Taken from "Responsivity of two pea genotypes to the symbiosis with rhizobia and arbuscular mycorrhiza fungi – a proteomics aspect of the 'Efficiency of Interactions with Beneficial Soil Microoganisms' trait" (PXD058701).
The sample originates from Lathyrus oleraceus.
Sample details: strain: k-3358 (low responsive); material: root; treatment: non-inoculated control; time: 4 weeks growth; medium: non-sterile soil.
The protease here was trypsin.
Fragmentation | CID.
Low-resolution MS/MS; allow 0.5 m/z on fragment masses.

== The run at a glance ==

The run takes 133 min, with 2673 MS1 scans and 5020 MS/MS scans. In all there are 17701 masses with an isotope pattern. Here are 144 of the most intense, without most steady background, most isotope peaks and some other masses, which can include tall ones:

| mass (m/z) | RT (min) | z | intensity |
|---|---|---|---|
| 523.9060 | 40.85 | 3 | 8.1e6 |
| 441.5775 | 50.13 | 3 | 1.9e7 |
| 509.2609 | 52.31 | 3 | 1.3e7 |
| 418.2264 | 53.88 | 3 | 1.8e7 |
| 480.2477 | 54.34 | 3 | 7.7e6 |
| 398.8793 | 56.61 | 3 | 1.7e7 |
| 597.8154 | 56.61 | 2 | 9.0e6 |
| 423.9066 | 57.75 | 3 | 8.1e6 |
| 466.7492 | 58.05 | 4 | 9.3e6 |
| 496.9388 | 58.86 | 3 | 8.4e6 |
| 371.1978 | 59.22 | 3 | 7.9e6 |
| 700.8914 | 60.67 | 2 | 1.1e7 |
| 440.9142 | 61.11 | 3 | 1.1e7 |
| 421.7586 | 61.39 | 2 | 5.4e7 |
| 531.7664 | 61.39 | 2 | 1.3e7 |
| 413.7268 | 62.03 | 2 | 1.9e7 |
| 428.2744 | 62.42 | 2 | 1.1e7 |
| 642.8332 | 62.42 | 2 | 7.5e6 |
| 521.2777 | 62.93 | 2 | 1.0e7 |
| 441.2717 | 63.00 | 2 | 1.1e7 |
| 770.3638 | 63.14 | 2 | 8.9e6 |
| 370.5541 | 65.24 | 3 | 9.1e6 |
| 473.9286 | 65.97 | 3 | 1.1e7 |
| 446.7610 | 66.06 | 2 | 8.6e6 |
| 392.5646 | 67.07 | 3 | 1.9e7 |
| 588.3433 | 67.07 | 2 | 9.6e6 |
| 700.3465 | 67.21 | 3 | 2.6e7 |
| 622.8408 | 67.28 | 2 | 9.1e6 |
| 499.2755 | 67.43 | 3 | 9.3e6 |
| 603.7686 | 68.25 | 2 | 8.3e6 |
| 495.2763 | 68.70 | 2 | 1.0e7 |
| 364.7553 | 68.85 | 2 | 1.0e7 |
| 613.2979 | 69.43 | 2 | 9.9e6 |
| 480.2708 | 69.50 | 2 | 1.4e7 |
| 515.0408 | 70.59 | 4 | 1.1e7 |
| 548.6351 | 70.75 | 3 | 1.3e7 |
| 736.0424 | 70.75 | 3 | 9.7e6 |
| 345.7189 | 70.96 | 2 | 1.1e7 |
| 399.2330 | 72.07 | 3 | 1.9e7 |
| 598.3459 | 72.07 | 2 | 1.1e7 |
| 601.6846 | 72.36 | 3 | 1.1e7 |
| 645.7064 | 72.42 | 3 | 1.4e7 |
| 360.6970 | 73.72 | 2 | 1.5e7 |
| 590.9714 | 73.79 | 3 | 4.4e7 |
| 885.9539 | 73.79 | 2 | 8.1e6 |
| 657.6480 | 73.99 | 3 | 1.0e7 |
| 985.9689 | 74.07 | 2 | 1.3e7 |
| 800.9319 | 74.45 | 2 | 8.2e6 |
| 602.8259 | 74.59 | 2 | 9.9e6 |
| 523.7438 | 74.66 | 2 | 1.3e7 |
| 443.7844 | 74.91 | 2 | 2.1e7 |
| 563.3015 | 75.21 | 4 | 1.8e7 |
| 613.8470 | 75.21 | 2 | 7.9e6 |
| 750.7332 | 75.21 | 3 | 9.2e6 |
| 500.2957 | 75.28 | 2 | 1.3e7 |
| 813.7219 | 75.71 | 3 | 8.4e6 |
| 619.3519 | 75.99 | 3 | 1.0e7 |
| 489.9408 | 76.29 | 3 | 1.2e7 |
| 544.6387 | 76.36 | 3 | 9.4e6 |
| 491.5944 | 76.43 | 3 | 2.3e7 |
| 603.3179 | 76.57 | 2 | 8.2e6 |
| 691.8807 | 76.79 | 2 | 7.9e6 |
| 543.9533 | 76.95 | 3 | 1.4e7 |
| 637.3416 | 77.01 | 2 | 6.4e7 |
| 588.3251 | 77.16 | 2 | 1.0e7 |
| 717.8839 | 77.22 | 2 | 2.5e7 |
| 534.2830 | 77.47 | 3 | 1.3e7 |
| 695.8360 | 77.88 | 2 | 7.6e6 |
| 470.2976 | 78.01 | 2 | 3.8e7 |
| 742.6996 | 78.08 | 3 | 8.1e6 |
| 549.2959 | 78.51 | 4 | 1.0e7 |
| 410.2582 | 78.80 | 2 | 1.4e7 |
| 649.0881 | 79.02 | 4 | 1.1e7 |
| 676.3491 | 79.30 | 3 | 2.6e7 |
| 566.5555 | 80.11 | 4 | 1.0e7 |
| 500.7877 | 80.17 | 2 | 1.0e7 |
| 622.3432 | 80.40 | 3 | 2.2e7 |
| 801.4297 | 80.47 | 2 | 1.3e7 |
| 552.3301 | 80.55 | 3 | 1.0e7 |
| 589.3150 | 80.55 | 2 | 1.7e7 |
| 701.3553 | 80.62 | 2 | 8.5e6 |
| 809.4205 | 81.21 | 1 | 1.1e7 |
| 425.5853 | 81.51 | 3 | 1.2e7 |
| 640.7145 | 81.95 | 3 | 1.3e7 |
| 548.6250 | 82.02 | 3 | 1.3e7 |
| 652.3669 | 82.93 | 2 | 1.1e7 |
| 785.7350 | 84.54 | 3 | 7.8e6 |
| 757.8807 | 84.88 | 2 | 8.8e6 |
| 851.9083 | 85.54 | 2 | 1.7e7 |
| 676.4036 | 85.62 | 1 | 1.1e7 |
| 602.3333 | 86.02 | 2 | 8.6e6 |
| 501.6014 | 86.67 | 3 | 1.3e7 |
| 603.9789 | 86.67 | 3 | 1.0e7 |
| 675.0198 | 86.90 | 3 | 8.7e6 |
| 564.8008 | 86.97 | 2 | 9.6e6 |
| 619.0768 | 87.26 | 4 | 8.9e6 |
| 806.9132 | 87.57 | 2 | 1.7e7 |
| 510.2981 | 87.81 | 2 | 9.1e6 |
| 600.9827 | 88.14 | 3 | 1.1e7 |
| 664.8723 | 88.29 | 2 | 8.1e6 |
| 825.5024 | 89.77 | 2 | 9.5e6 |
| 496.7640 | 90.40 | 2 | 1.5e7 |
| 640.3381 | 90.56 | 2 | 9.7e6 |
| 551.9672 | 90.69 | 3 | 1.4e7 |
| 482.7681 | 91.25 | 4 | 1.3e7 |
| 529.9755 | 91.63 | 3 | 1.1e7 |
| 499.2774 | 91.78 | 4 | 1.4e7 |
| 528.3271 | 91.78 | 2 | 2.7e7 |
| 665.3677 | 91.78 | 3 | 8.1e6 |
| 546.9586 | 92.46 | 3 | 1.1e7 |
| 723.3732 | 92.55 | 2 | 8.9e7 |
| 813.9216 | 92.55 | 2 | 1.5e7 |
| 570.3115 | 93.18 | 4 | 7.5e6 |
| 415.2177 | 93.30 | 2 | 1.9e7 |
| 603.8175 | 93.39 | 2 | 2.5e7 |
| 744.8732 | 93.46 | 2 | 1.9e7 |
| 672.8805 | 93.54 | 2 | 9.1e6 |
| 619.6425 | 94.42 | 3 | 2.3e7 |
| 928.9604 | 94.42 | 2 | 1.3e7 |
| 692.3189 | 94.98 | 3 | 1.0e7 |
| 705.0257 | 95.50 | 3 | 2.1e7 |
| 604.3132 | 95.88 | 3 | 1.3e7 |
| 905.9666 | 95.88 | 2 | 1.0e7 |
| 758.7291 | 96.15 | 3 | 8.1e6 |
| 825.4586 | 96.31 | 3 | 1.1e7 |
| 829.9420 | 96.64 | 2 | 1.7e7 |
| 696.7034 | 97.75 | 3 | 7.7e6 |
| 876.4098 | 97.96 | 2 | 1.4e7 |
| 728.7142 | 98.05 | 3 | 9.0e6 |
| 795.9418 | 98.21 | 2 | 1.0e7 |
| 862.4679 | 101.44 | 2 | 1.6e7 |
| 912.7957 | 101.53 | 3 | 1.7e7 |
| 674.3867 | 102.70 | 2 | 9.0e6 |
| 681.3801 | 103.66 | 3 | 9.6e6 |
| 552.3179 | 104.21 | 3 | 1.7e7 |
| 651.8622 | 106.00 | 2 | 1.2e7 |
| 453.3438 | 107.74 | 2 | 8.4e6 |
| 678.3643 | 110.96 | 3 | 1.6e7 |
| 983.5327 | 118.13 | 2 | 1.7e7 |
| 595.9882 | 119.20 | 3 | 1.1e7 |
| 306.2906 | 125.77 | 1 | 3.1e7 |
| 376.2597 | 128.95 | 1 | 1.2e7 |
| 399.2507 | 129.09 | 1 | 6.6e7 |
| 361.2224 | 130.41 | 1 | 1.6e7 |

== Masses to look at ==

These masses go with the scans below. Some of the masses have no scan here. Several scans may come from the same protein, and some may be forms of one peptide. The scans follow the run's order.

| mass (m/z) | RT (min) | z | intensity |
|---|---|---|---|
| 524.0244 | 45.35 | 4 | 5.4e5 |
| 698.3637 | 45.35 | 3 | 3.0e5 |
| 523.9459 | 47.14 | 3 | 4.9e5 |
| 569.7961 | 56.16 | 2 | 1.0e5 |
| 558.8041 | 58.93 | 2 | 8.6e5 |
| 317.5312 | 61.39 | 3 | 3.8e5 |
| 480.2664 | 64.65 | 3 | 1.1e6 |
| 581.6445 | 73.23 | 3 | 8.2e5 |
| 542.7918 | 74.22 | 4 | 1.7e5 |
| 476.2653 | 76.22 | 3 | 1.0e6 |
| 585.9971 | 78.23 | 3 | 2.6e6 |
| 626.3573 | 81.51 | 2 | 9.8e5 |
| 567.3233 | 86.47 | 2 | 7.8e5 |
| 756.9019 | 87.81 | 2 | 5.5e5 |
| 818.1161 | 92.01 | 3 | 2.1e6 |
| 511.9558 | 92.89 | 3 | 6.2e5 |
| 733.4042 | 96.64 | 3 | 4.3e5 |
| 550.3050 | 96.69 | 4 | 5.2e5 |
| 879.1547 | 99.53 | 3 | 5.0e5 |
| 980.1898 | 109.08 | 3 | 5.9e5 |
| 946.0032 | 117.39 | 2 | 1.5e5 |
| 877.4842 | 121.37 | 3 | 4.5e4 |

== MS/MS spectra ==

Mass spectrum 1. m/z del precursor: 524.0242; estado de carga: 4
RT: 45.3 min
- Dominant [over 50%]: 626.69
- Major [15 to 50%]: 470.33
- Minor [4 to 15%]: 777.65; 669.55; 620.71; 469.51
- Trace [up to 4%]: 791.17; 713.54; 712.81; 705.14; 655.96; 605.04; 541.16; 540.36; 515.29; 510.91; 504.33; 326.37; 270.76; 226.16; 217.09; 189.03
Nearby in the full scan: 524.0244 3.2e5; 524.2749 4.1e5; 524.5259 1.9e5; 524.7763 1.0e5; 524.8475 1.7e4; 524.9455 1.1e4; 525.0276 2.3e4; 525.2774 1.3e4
Assignments:
  469.51 y4
  540.36 y5 +A
  626.69 y17^3+
  217.09 b2 +SE
  777.65 b14^2+
  470.33 b13-NH3^3+
Candidates:
#1 SEPAKPKVEEAEEEAPKPK [90%]

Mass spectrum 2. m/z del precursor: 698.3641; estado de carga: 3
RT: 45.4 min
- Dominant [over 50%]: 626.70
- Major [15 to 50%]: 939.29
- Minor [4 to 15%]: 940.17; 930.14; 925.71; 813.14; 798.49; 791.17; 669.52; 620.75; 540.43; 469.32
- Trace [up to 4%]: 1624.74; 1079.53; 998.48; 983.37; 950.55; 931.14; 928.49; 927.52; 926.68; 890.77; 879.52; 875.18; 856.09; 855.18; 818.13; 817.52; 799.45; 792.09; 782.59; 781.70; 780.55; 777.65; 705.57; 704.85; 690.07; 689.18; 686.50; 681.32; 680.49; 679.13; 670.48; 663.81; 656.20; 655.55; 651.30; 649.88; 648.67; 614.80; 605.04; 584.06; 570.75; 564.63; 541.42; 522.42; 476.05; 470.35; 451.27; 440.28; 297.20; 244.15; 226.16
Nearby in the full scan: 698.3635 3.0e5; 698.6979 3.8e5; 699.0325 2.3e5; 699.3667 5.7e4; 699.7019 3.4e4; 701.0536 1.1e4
The same neutral mass as scan 1, at another charge and at about the same time. Shared peaks include scan 1's b14^2+, y4, y5 and y17^3+.
Assignments:
  244.15 y2 +PK
  469.32 y4 +PK
  540.43 y5 +A
  798.49 y7 +EE
  791.17 y14^2+
  855.18 y15^2+ +K
  890.77 y16^2+ +A
  939.29 y17^2+ +P
  626.70 y17^3+
  777.65 b14^2+
  813.14 b15^2+ +A
  925.71 b17^2+ +PK
  226.16 y2-H2O
  930.14 y17-H2O^2+
  470.35 y4 iso1
  541.42 y5 iso1
  799.45 y7 iso1
Candidates:
#1 SEPAKPKVEEAEEEAPKPK [99%]

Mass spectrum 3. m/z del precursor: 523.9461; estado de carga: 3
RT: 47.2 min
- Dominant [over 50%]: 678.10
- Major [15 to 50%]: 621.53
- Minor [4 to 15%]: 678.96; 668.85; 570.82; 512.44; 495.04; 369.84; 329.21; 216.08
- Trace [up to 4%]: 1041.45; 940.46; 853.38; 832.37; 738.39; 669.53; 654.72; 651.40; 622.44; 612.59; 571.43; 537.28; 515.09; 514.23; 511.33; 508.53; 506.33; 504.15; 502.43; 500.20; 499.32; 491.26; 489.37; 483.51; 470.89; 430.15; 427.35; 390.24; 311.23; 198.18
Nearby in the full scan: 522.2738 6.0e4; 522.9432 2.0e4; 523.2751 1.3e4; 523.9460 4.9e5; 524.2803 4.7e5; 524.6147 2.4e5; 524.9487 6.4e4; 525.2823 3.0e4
Assignments:
  390.24 y3 +SKR
  738.39 y6 +SNF
  369.84 y6^2+
  853.38 y7 +D
  940.46 y8 +S
  470.89 y8^2+
  1041.45 y9 +T
  570.82 y10^2+ +V
  621.53 y11^2+ +T
  678.10 y12^2+ +I
  495.04 y13^3+ +K
  216.08 b2 +SK
  329.21 b3 +I
  832.37 b8
  668.85 y12-H2O^2+
  311.23 b3-H2O
Candidates:
#1 SKITVTSDSNFSKR [99%]

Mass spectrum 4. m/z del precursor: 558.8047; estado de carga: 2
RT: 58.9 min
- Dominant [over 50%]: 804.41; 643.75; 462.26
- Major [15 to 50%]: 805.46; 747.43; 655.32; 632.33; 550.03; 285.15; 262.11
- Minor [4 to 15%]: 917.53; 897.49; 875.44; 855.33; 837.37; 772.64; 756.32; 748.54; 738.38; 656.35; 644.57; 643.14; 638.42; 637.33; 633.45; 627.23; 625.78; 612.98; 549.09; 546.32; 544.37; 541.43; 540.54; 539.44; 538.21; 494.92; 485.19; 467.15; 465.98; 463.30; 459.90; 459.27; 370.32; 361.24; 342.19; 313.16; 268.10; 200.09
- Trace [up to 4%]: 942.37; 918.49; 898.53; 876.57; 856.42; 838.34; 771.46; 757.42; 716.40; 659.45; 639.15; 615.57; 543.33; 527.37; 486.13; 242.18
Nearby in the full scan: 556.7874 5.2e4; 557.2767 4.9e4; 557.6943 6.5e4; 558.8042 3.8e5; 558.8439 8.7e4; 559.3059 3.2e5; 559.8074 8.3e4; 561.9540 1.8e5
Assignments:
  262.11 y2 +SR
  361.24 y3 +V
  462.26 y4 +T
  632.33 y6 +AV
  747.43 y7 +D
  804.41 y8 +G
  917.53 y9 +L
  459.27 y9^2+
  494.92 y10^2+ +A
  200.09 b3 +AGA
  313.16 b4 +L
  370.32 b5 +G
  485.19 b6 +D
  655.32 b8 +AV
  756.32 b9 +T
  543.33 y5-H2O
  544.37 y5-NH3
  467.15 b6-H2O
  538.21 b7-H2O
  637.33 b8-H2O
  738.38 b9-H2O
  837.37 b10-H2O
  285.15 a4
  342.19 a5
  550.03 parent-H2O^2+
  463.30 y4 iso1
  486.13 b6 iso1
  633.45 y6 iso1
  638.42 b8-H2O iso1
  656.35 b8 iso1
  748.54 y7 iso1
  757.42 b9 iso1
  805.46 y8 iso1
  838.34 b10-H2O iso1
  918.49 y9 iso1
Candidates:
#1 AGALGDAVTVSR [99%]

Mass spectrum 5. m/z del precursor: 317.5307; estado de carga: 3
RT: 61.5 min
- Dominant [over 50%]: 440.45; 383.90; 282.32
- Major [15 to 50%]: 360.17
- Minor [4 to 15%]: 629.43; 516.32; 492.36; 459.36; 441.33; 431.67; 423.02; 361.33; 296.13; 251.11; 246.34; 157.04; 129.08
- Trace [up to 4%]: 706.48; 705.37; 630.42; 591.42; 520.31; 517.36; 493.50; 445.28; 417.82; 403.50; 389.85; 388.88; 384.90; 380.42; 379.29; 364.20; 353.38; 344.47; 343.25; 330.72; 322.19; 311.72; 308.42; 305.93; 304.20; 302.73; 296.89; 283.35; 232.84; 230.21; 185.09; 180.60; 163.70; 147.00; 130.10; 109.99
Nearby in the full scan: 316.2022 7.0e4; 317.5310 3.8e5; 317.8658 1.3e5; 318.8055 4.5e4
Assignments:
  147.00 y1 +K
  246.34 y2 +V
  360.17 y3 +N
  459.36 y4 +V
  516.32 y5 +G
  629.43 y6 +L
  383.90 y7^2+ +H
  440.45 y8^2+ +L
  185.09 b2 +AL
  322.19 b3 +H
  492.36 b5 +LG
  591.42 b6 +V
  705.37 b7 +N
  353.38 b7^2+
  129.08 y1-H2O
  343.25 y3-NH3
  361.33 y3 iso1
  493.50 b5 iso1
  517.36 y5 iso1
  630.42 y6 iso1
Candidates:
#1 ALHLGVNVK [99%]

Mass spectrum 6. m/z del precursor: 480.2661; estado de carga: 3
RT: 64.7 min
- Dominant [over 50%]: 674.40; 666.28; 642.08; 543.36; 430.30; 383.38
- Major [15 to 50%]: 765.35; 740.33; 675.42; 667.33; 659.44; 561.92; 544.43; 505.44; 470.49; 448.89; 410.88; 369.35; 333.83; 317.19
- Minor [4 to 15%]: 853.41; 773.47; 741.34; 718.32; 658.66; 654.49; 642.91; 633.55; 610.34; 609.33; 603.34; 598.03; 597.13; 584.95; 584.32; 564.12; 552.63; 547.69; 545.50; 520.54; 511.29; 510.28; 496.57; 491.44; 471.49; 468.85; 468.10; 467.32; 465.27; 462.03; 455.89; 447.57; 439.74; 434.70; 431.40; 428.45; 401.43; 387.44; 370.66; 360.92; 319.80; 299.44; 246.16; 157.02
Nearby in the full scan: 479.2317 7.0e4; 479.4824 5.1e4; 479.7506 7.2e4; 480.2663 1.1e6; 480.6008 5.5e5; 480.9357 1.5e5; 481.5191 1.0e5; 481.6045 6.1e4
Assignments:
  246.16 y2 +AR
  317.19 y3 +A
  430.30 y4 +L
  543.36 y5 +L
  674.40 y6 +M
  773.47 y7 +V
  387.44 y7^2+
  455.89 y8^2+ +H
  584.32 y10^2+ +KE
  642.08 y11^2+ +D
  428.45 y11^3+
  666.28 b6
  333.83 b6^2+
  765.35 b7 +V
  383.38 b7^2+
  448.89 b8^2+ +M
  505.44 b9^2+ +L
  561.92 b10^2+ +L
  439.74 b8-H2O^2+
  431.40 y4 iso1
  544.43 y5 iso1
  667.33 b6 iso1
  675.42 y6 iso1
Candidates:
#1 GVDKEHVMLLAAR [99%]

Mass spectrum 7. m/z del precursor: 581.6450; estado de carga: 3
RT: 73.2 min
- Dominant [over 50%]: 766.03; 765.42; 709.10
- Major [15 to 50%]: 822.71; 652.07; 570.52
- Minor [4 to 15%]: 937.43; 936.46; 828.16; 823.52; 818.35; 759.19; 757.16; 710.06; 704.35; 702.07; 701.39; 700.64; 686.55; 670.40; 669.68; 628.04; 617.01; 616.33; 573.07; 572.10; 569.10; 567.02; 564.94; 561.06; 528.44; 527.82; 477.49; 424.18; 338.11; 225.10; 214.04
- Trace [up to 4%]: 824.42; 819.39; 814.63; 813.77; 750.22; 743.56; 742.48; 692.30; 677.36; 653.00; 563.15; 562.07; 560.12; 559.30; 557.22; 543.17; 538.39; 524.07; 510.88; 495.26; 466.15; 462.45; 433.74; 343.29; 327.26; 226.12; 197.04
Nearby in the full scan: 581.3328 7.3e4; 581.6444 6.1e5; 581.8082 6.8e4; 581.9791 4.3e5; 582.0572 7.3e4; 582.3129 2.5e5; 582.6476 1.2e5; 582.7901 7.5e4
Assignments:
  704.35 y6
  559.30 y9^2+ +WVQ
  616.33 y10^2+ +N
  652.07 y11^2+ +A
  709.10 y12^2+ +N
  765.42 y13^2+ +I
  822.71 y14^2+ +N
  214.04 b2 +VN
  327.26 b3 +I
  677.36 b12^2+
  197.04 b2-NH3
  424.18 b4-NH3
Candidates:
#1 VNINANWVQSVKNEK [99%]

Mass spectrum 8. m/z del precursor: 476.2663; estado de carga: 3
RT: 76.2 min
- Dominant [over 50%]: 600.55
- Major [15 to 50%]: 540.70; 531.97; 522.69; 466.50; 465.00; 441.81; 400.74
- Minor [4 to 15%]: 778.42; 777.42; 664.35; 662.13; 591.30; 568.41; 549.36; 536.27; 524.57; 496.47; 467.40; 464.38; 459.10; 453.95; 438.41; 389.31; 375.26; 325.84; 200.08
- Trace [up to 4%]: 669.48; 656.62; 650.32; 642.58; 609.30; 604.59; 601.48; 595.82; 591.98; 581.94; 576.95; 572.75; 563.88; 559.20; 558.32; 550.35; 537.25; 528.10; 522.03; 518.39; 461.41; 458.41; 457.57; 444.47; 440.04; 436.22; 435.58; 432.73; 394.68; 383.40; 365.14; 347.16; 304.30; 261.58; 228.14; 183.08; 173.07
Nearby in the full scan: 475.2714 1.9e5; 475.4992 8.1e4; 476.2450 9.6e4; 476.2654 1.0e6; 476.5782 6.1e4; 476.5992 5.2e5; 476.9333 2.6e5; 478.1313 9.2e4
Assignments:
  304.30 y2 +ER
  375.26 y3 +A
  650.32 y5 +KF
  531.97 y9^2+
  600.55 y10^2+ +H
  400.74 y10^3+
  228.14 b2 +NI
  365.14 b3 +H
  436.22 b4 +A
  549.36 b5 +I
  777.42 b7 +ID
  200.08 a2
  778.42 b7 iso1
Candidates:
#1 NIHAIIDKFAER [99%]

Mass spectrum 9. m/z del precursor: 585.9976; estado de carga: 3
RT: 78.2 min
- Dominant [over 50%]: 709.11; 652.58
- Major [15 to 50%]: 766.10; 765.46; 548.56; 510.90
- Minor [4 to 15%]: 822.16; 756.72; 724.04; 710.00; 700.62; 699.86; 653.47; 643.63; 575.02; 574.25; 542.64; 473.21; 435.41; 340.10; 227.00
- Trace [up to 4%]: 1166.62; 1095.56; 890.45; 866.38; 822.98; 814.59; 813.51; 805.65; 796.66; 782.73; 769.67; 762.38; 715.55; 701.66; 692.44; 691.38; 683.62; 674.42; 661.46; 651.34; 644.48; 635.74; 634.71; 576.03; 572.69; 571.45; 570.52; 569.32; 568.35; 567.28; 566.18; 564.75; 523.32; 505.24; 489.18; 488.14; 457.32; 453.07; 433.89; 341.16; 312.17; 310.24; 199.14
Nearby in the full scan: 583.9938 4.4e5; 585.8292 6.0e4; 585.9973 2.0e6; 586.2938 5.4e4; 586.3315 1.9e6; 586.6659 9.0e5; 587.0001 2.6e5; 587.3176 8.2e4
Assignments:
  310.24 y2 +YK
  523.32 y4 +NV
  651.34 y5 +K
  866.38 y7 +TN
  1095.56 y9 +TQ
  1166.62 y10 +A
  652.58 y11^2+ +H
  709.11 y12^2+ +L
  473.21 y12^3+
  510.90 y13^3+ +I
  822.16 y14^2+ +L
  227.00 b2 +[Acetyl]-AL
  340.10 b3 +I
  453.07 b4 +L
  661.46 b6 +HA
  762.38 b7 +T
  890.45 b8 +Q
  674.42 b12^2+
  724.04 b13^2+ +V
  805.65 b14^2+ +Y
  575.02 y10-H2O^2+
  699.86 y12-H2O^2+
  312.17 a3
  548.56 y9^2+ or y14^3+
  765.46 y6 or y13^2+
Candidates:
#1 [Acetyl]-ALILHATQTNKNVYK [99%]

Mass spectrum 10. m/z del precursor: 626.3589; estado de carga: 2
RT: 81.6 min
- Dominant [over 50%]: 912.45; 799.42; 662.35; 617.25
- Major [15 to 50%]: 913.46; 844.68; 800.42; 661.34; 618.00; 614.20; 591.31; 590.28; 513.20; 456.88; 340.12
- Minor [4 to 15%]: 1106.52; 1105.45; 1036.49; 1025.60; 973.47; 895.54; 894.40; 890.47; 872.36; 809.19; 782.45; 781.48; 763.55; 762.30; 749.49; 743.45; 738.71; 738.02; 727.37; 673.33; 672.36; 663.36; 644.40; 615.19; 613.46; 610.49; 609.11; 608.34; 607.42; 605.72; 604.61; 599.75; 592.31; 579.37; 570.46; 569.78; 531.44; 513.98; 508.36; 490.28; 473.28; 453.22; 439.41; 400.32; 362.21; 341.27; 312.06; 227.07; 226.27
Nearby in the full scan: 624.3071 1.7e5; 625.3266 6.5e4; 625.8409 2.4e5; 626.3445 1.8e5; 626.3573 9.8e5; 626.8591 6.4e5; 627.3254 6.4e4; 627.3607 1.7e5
Against scan 9, the neutral mass is about 504.27 Da lighter. Recurring here: scan 9's b2, b3, b4, b6, b7 and b8. Moved by the same mass, divided by the ion's charge: scan 9's y7 to 362.21 (y3 here), y9 to 591.31 (y5 here), y10 to 662.35 (y6 here), y11^2+ to 400.32 (y7^2+ here), y12^2+ to 456.88 (y8^2+ here).
Assignments:
  362.21 y3 +TNK
  490.28 y4 +Q
  591.31 y5 +T
  662.35 y6 +A
  799.42 y7 +H
  400.32 y7^2+
  912.45 y8 +L
  456.88 y8^2+
  1025.60 y9 +I
  513.20 y9^2+
  569.78 y10^2+ +L
  227.07 b2 +[Acetyl]-AL
  340.12 b3 +I
  453.22 b4 +L
  590.28 b5 +H
  661.34 b6 +A
  762.30 b7 +T
  890.47 b8 +Q
  1105.45 b10 +TN
  473.28 y4-NH3
  894.40 y8-H2O
  872.36 b8-H2O
  973.47 b9-H2O
  312.06 a3
  617.25 parent-H2O^2+
  592.31 y5 iso1
  663.36 y6 iso1
  800.42 y7 iso1
  913.46 y8 iso1
Candidates:
#1 [Acetyl]-ALILHATQTNK [99%]

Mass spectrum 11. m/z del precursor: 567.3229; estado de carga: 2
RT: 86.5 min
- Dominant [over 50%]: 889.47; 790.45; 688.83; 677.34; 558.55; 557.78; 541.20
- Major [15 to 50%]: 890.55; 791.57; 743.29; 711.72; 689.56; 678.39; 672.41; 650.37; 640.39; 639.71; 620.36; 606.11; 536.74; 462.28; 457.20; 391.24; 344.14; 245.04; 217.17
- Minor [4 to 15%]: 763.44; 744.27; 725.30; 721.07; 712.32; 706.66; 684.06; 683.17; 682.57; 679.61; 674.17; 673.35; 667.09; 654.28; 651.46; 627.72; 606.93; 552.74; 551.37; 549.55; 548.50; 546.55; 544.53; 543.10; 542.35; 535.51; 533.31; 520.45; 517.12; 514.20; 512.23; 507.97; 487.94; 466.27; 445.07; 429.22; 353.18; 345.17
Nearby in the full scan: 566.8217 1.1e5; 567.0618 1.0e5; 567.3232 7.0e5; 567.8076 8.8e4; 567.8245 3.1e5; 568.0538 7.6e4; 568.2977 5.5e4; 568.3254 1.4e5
Assignments:
  391.24 y3 +PFK
  462.28 y4 +A
  533.31 y5 +A
  620.36 y6 +S
  677.34 y7 +G
  790.45 y8 +I
  889.47 y9 +V
  245.04 b2 +ML
  344.14 b3 +V
  457.20 b4 +I
  514.20 b5 +G
  672.41 b7 +SA
  743.29 b8 +A
  654.28 b7-H2O
  725.30 b8-H2O
  217.17 a2
  429.22 a4
  673.35 b7 iso1
  678.39 y7 iso1
  744.27 b8 iso1
  791.57 y8 iso1
  890.55 y9 iso1
Candidates:
#1 MLVIGSAAPFK [99%]

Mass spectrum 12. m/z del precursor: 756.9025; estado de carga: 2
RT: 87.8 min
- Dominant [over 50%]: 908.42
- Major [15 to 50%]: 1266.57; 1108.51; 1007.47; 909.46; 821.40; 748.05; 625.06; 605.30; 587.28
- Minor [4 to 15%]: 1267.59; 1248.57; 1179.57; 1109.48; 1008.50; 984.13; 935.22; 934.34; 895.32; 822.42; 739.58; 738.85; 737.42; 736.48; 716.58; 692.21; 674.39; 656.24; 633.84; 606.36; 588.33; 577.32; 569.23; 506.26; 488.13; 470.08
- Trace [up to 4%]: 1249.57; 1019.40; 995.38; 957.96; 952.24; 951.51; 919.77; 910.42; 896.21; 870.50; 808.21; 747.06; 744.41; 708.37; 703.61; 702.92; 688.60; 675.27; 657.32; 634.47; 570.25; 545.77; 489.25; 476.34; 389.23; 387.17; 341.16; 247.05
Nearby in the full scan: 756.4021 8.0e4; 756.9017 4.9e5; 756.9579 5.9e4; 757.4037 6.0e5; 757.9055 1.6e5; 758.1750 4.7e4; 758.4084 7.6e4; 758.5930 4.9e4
Assignments:
  389.23 y3 +LEK
  476.34 y4 +S
  821.40 y7 +PFT
  908.42 y8 +S
  1007.47 y9 +V
  1108.51 y10 +T
  1179.57 y11 +A
  1266.57 y12 +S
  633.84 y12^2+
  247.05 b2 +FV
  506.26 b5 +SAT
  605.30 b6 +V
  692.21 b7 +S
  1248.57 y12-H2O
  625.06 y12-H2O^2+
  387.17 b4-H2O
  488.13 b5-H2O
  587.28 b6-H2O
  1019.40 b10-H2O
  748.05 parent-H2O^2+
  489.25 b5-H2O iso1
  588.33 b6-H2O iso1
  606.36 b6 iso1
  822.42 y7 iso1
  909.46 y8 iso1
  1008.50 y9 iso1
  1109.48 y10 iso1
  1267.59 y12 iso1
Candidates:
#1 FVSATVSPFTSLEK [99%]

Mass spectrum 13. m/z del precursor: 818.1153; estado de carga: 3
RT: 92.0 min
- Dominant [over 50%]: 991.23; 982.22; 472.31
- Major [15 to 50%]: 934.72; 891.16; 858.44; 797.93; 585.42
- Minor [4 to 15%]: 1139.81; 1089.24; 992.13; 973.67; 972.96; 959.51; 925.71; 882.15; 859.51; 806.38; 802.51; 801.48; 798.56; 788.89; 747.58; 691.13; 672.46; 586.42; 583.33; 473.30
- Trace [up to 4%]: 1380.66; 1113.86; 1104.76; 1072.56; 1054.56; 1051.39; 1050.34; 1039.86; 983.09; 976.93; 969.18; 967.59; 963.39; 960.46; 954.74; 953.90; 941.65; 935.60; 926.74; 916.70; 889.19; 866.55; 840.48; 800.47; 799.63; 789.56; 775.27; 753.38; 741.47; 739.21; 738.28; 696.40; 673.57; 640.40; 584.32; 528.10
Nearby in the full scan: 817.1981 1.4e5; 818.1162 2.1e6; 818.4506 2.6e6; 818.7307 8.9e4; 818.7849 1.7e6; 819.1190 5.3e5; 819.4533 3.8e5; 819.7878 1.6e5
Assignments:
  472.31 y4
  585.42 y5 +L
  672.46 y6 +S
  801.48 y7 +E
  858.44 y8 +G
  959.51 y9 +T
  1072.56 y10 +L
  1113.86 y21^2+
  866.55 b8
  1380.66 b13
  691.13 b13^2+
  747.58 b14^2+ +L
  797.93 b15^2+ +T
  891.16 b17^2+ +GE
  934.72 b18^2+ +S
  991.23 b19^2+ +L
  1089.24 b21^2+ +PV
  1139.81 b22^2+ +T
  840.48 y8-H2O
  925.71 b18-H2O^2+
  982.22 b19-H2O^2+
  473.30 y4 iso1
  586.42 y5 iso1
  673.57 y6 iso1
  802.51 y7 iso1
  859.51 y8 iso1
  960.46 y9 iso1
Candidates:
#1 LLEGDPLKIDQSALTGESLPVTR [99%]

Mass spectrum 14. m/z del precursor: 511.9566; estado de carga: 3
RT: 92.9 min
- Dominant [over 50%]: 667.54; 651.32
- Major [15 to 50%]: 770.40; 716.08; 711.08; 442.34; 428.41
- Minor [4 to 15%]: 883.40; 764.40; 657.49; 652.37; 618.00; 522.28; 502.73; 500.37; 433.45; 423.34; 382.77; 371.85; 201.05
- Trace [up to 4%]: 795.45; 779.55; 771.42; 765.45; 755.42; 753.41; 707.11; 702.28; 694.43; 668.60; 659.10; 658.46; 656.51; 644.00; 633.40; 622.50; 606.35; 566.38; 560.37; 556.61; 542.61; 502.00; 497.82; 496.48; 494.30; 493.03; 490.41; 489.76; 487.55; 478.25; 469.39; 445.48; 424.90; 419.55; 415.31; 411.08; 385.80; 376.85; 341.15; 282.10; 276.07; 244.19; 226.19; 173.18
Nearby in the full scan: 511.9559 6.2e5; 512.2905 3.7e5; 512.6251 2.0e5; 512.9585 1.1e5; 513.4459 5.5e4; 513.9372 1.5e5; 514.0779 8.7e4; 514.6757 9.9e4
Assignments:
  423.34 y3 +FEK
  522.28 y4 +V
  651.32 y5 +E
  764.40 y6 +I
  382.77 y6^2+
  560.37 y9^2+ +KNL
  618.00 y10^2+ +D
  667.54 y11^2+ +V
  711.08 y12^2+ +S
  201.05 b2 +LS
  657.49 b6
  770.40 b7 +L
  385.80 b7^2+
  883.40 b8 +I
  442.34 b8^2+
  633.40 y5-H2O
  433.45 b8-H2O^2+
  652.37 y5 iso1
  658.46 b6 iso1
  765.45 y6 iso1
  771.42 b7 iso1
Candidates:
#1 LSVDKNLIEVFEK [99%]

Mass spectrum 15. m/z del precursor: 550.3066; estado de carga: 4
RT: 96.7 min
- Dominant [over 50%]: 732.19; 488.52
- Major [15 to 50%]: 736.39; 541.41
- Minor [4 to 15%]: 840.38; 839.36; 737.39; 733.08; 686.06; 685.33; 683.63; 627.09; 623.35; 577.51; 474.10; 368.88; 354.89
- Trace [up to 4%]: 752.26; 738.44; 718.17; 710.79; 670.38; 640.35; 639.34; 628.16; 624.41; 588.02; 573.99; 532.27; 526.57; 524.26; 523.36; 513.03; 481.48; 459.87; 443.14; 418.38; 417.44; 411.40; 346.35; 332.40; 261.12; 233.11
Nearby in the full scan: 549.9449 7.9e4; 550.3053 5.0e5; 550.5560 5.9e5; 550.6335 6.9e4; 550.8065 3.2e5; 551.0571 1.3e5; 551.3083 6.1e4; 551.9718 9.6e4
Assignments:
  577.51 y10^2+
  627.09 y11^2+ +V
  683.63 y12^2+ +L
  732.19 y13^2+ +P
  488.52 y13^3+
  623.35 b6
  736.39 b7 +I
  368.88 b7^2+
  417.44 b8^2+ +P
  474.10 b9^2+ +L
  523.36 b10^2+ +V
  839.36 b16-H2O^2+
  624.41 b6 iso1
Candidates:
#1 LGHAPFIPLVEESAFSSLKR [90%]

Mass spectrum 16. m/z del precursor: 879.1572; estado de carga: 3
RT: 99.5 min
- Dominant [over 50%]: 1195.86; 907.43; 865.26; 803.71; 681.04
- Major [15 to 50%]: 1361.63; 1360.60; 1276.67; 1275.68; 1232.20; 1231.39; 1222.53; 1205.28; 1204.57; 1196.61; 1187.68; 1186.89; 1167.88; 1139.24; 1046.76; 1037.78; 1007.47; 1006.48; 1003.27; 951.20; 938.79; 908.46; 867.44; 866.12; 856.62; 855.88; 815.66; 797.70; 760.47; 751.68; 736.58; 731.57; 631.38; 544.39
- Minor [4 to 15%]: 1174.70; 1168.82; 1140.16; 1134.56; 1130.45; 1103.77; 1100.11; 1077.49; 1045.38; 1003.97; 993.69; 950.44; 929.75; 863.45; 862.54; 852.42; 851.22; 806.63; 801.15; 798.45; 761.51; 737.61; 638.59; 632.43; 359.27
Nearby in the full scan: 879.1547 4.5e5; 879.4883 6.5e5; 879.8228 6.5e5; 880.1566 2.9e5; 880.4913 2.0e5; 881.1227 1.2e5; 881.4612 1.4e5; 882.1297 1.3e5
Assignments:
  359.27 y3 +IAR
  544.39 y5 +NA
  631.38 y6 +S
  760.47 y7 +E
  907.43 y8 +F
  1006.48 y9 +V
  1077.49 y10 +A
  1134.56 y11 +G
  1360.60 y13 +PE
  681.04 y13^2+
  731.57 y14^2+ +T
  950.44 y18^2+
  1204.57 y23^2+
  803.71 y23^3+
  736.58 b7
  1174.70 b11
  1275.68 b12 +T
  638.59 b12^2+
  751.68 b14^2+ +PE
  815.66 b16^2+ +GA
  865.26 b17^2+ +V
  938.79 b18^2+ +F
  1003.27 b19^2+ +E
  1046.76 b20^2+ +S
  1103.77 b21^2+ +N
  1139.24 b22^2+ +A
  1195.86 b23^2+ +I
  1231.39 b24^2+ +A
  806.63 b16-H2O^2+
  929.75 b18-H2O^2+
  1037.78 b20-H2O^2+
  737.61 b7 iso1
  761.51 y7 iso1
  908.46 y8 iso1
  1007.47 y9 iso1
  1276.67 b12 iso1
  1361.63 y13 iso1
Candidates:
#1 LNPIGKIPVLETPEGAVFESNAIAR [99%]

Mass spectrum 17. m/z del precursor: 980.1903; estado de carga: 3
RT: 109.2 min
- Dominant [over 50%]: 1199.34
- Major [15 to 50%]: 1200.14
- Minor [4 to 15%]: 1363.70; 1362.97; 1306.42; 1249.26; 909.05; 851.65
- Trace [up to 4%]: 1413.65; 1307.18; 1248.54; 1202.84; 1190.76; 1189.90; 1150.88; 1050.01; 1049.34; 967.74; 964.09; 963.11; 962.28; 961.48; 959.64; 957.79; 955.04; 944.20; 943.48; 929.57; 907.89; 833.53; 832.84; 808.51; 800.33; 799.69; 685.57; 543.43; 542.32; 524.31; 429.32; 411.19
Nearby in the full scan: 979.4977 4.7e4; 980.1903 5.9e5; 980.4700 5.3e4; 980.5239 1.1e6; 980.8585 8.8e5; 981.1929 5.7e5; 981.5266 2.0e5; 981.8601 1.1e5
Assignments:
  851.65 y15^2+
  907.89 y16^2+ +L
  943.48 y17^2+ +A
  1199.34 y22^2+
  1306.42 y24^2+ +DV
  1362.97 y25^2+ +L
  909.05 y25^3+
  542.32 b5
  524.31 b5-H2O
  543.43 b5 iso1
Candidates:
#1 ITLDVPSDLVALSNMPVAEEKIDNNLK [90%]

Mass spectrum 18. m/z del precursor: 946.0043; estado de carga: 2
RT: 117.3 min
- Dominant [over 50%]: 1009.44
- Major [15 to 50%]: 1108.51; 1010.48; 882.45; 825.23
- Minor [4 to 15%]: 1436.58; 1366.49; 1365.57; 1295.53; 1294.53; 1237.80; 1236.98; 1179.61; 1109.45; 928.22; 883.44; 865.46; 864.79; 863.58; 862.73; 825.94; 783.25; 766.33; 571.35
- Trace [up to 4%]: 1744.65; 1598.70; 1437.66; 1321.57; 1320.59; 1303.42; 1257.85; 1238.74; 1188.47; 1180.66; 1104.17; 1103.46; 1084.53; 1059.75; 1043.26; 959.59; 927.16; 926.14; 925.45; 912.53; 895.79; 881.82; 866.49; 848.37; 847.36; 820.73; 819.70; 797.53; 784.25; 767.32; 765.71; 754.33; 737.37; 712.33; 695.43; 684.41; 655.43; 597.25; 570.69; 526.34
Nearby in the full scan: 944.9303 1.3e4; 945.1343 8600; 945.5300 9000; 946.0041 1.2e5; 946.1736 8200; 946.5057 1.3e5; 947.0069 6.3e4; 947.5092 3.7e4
Assignments:
  571.35 y4
  797.53 y6 +LL
  912.53 y7 +D
  1009.44 y8 +P
  1108.51 y9 +V
  1294.53 y11 +DA
  1365.57 y12 +A
  1436.58 y13 +A
  526.34 b5
  783.25 b8 +ADA
  882.45 b9 +V
  1320.59 b13
  766.33 b8-NH3
  865.46 b9-NH3
  767.32 b8-NH3 iso1
  784.25 b8 iso1
  866.49 b9-NH3 iso1
  883.44 b9 iso1
  1010.48 y8 iso1
  1109.45 y9 iso1
  1295.53 y11 iso1
  1321.57 b13 iso1
  1366.49 y12 iso1
  1437.66 y13 iso1
Candidates:
#1 VQNIAADAVPDLLNYFK [99%]

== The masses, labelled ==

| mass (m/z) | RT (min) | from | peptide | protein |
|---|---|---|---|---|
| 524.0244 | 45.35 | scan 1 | SEPAKPKVEEAEEEAPKPK | Elongation factor 1-gamma (A0A9D5BRZ7) |
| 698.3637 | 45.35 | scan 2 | SEPAKPKVEEAEEEAPKPK | Elongation factor 1-gamma (A0A9D5BRZ7) |
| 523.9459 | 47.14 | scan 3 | SKITVTSDSNFSKR | Large ribosomal subunit protein eL22 (A0A9D4W9C9) |
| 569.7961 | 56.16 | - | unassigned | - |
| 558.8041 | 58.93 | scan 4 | AGALGDAVTVSR | Large ribosomal subunit protein eL22 (A0A9D4W9C9) |
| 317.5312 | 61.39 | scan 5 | ALHLGVNVK | Plasma membrane ATPase (A0A9D5AQV9) |
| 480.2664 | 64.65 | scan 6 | GVDKEHVMLLAAR | Plasma membrane ATPase (A0A9D5AQV9) |
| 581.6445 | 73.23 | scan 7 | VNINANWVQSVKNEK | Aminopeptidase (A0A9D4WJM1) |
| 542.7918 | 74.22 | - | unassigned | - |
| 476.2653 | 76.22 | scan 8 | NIHAIIDKFAER | Plasma membrane ATPase (A0A9D5AQV9) |
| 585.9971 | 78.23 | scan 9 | [Acetyl]-ALILHATQTNKNVYK | Elongation factor 1-gamma (A0A9D5BRZ7) |
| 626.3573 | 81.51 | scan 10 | [Acetyl]-ALILHATQTNK | Elongation factor 1-gamma (A0A9D5BRZ7) |
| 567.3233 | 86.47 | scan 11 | MLVIGSAAPFK | Elongation factor 1-gamma (A0A9D5BRZ7) |
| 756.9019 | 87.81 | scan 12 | FVSATVSPFTSLEK | Aminopeptidase (A0A9D4WJM1) |
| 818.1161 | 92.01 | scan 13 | LLEGDPLKIDQSALTGESLPVTR | Plasma membrane ATPase (A0A9D5AQV9) |
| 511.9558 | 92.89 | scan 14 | LSVDKNLIEVFEK | Plasma membrane ATPase (A0A9D5AQV9) |
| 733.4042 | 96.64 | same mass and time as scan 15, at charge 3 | LGHAPFIPLVEESAFSSLKR | Elongation factor 1-gamma (A0A9D5BRZ7) |
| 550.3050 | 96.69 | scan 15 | LGHAPFIPLVEESAFSSLKR | Elongation factor 1-gamma (A0A9D5BRZ7) |
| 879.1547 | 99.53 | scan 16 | LNPIGKIPVLETPEGAVFESNAIAR | Elongation factor 1-gamma (A0A9D5BRZ7) |
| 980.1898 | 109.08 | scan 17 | ITLDVPSDLVALSNMPVAEEKIDNNLK | Aminopeptidase (A0A9D4WJM1) |
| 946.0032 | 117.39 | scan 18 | VQNIAADAVPDLLNYFK | Aminopeptidase (A0A9D4WJM1) |
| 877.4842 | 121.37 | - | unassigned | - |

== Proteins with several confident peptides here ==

- Scans 1, 2, 9, 10, 11, 15 and 16: 6 peptides of Elongation factor 1-gamma (KIW84_015908, A0A9D5BRZ7). These scans cover residues 2-16, 48-72, 116-135, 237-255 and 342-352 of its 416 residues.
- Scans 3 and 4: 2 peptides of Large ribosomal subunit protein eL22 (KIW84_064087, A0A9D4W9C9). These scans cover residues 51-62 and 65-78 of its 125 residues.
- Scans 5, 6, 8, 13 and 14: 5 peptides of Plasma membrane ATPase (KIW84_040484, A0A9D5AQV9). These scans cover residues 180-202, 351-376, 454-465 and 512-520 of its 959 residues.
- Scans 7, 12, 17 and 18: 4 peptides of Aminopeptidase (KIW84_051242, A0A9D4WJM1). These scans cover residues 212-238, 666-682, 858-871 and 898-912 of its 926 residues.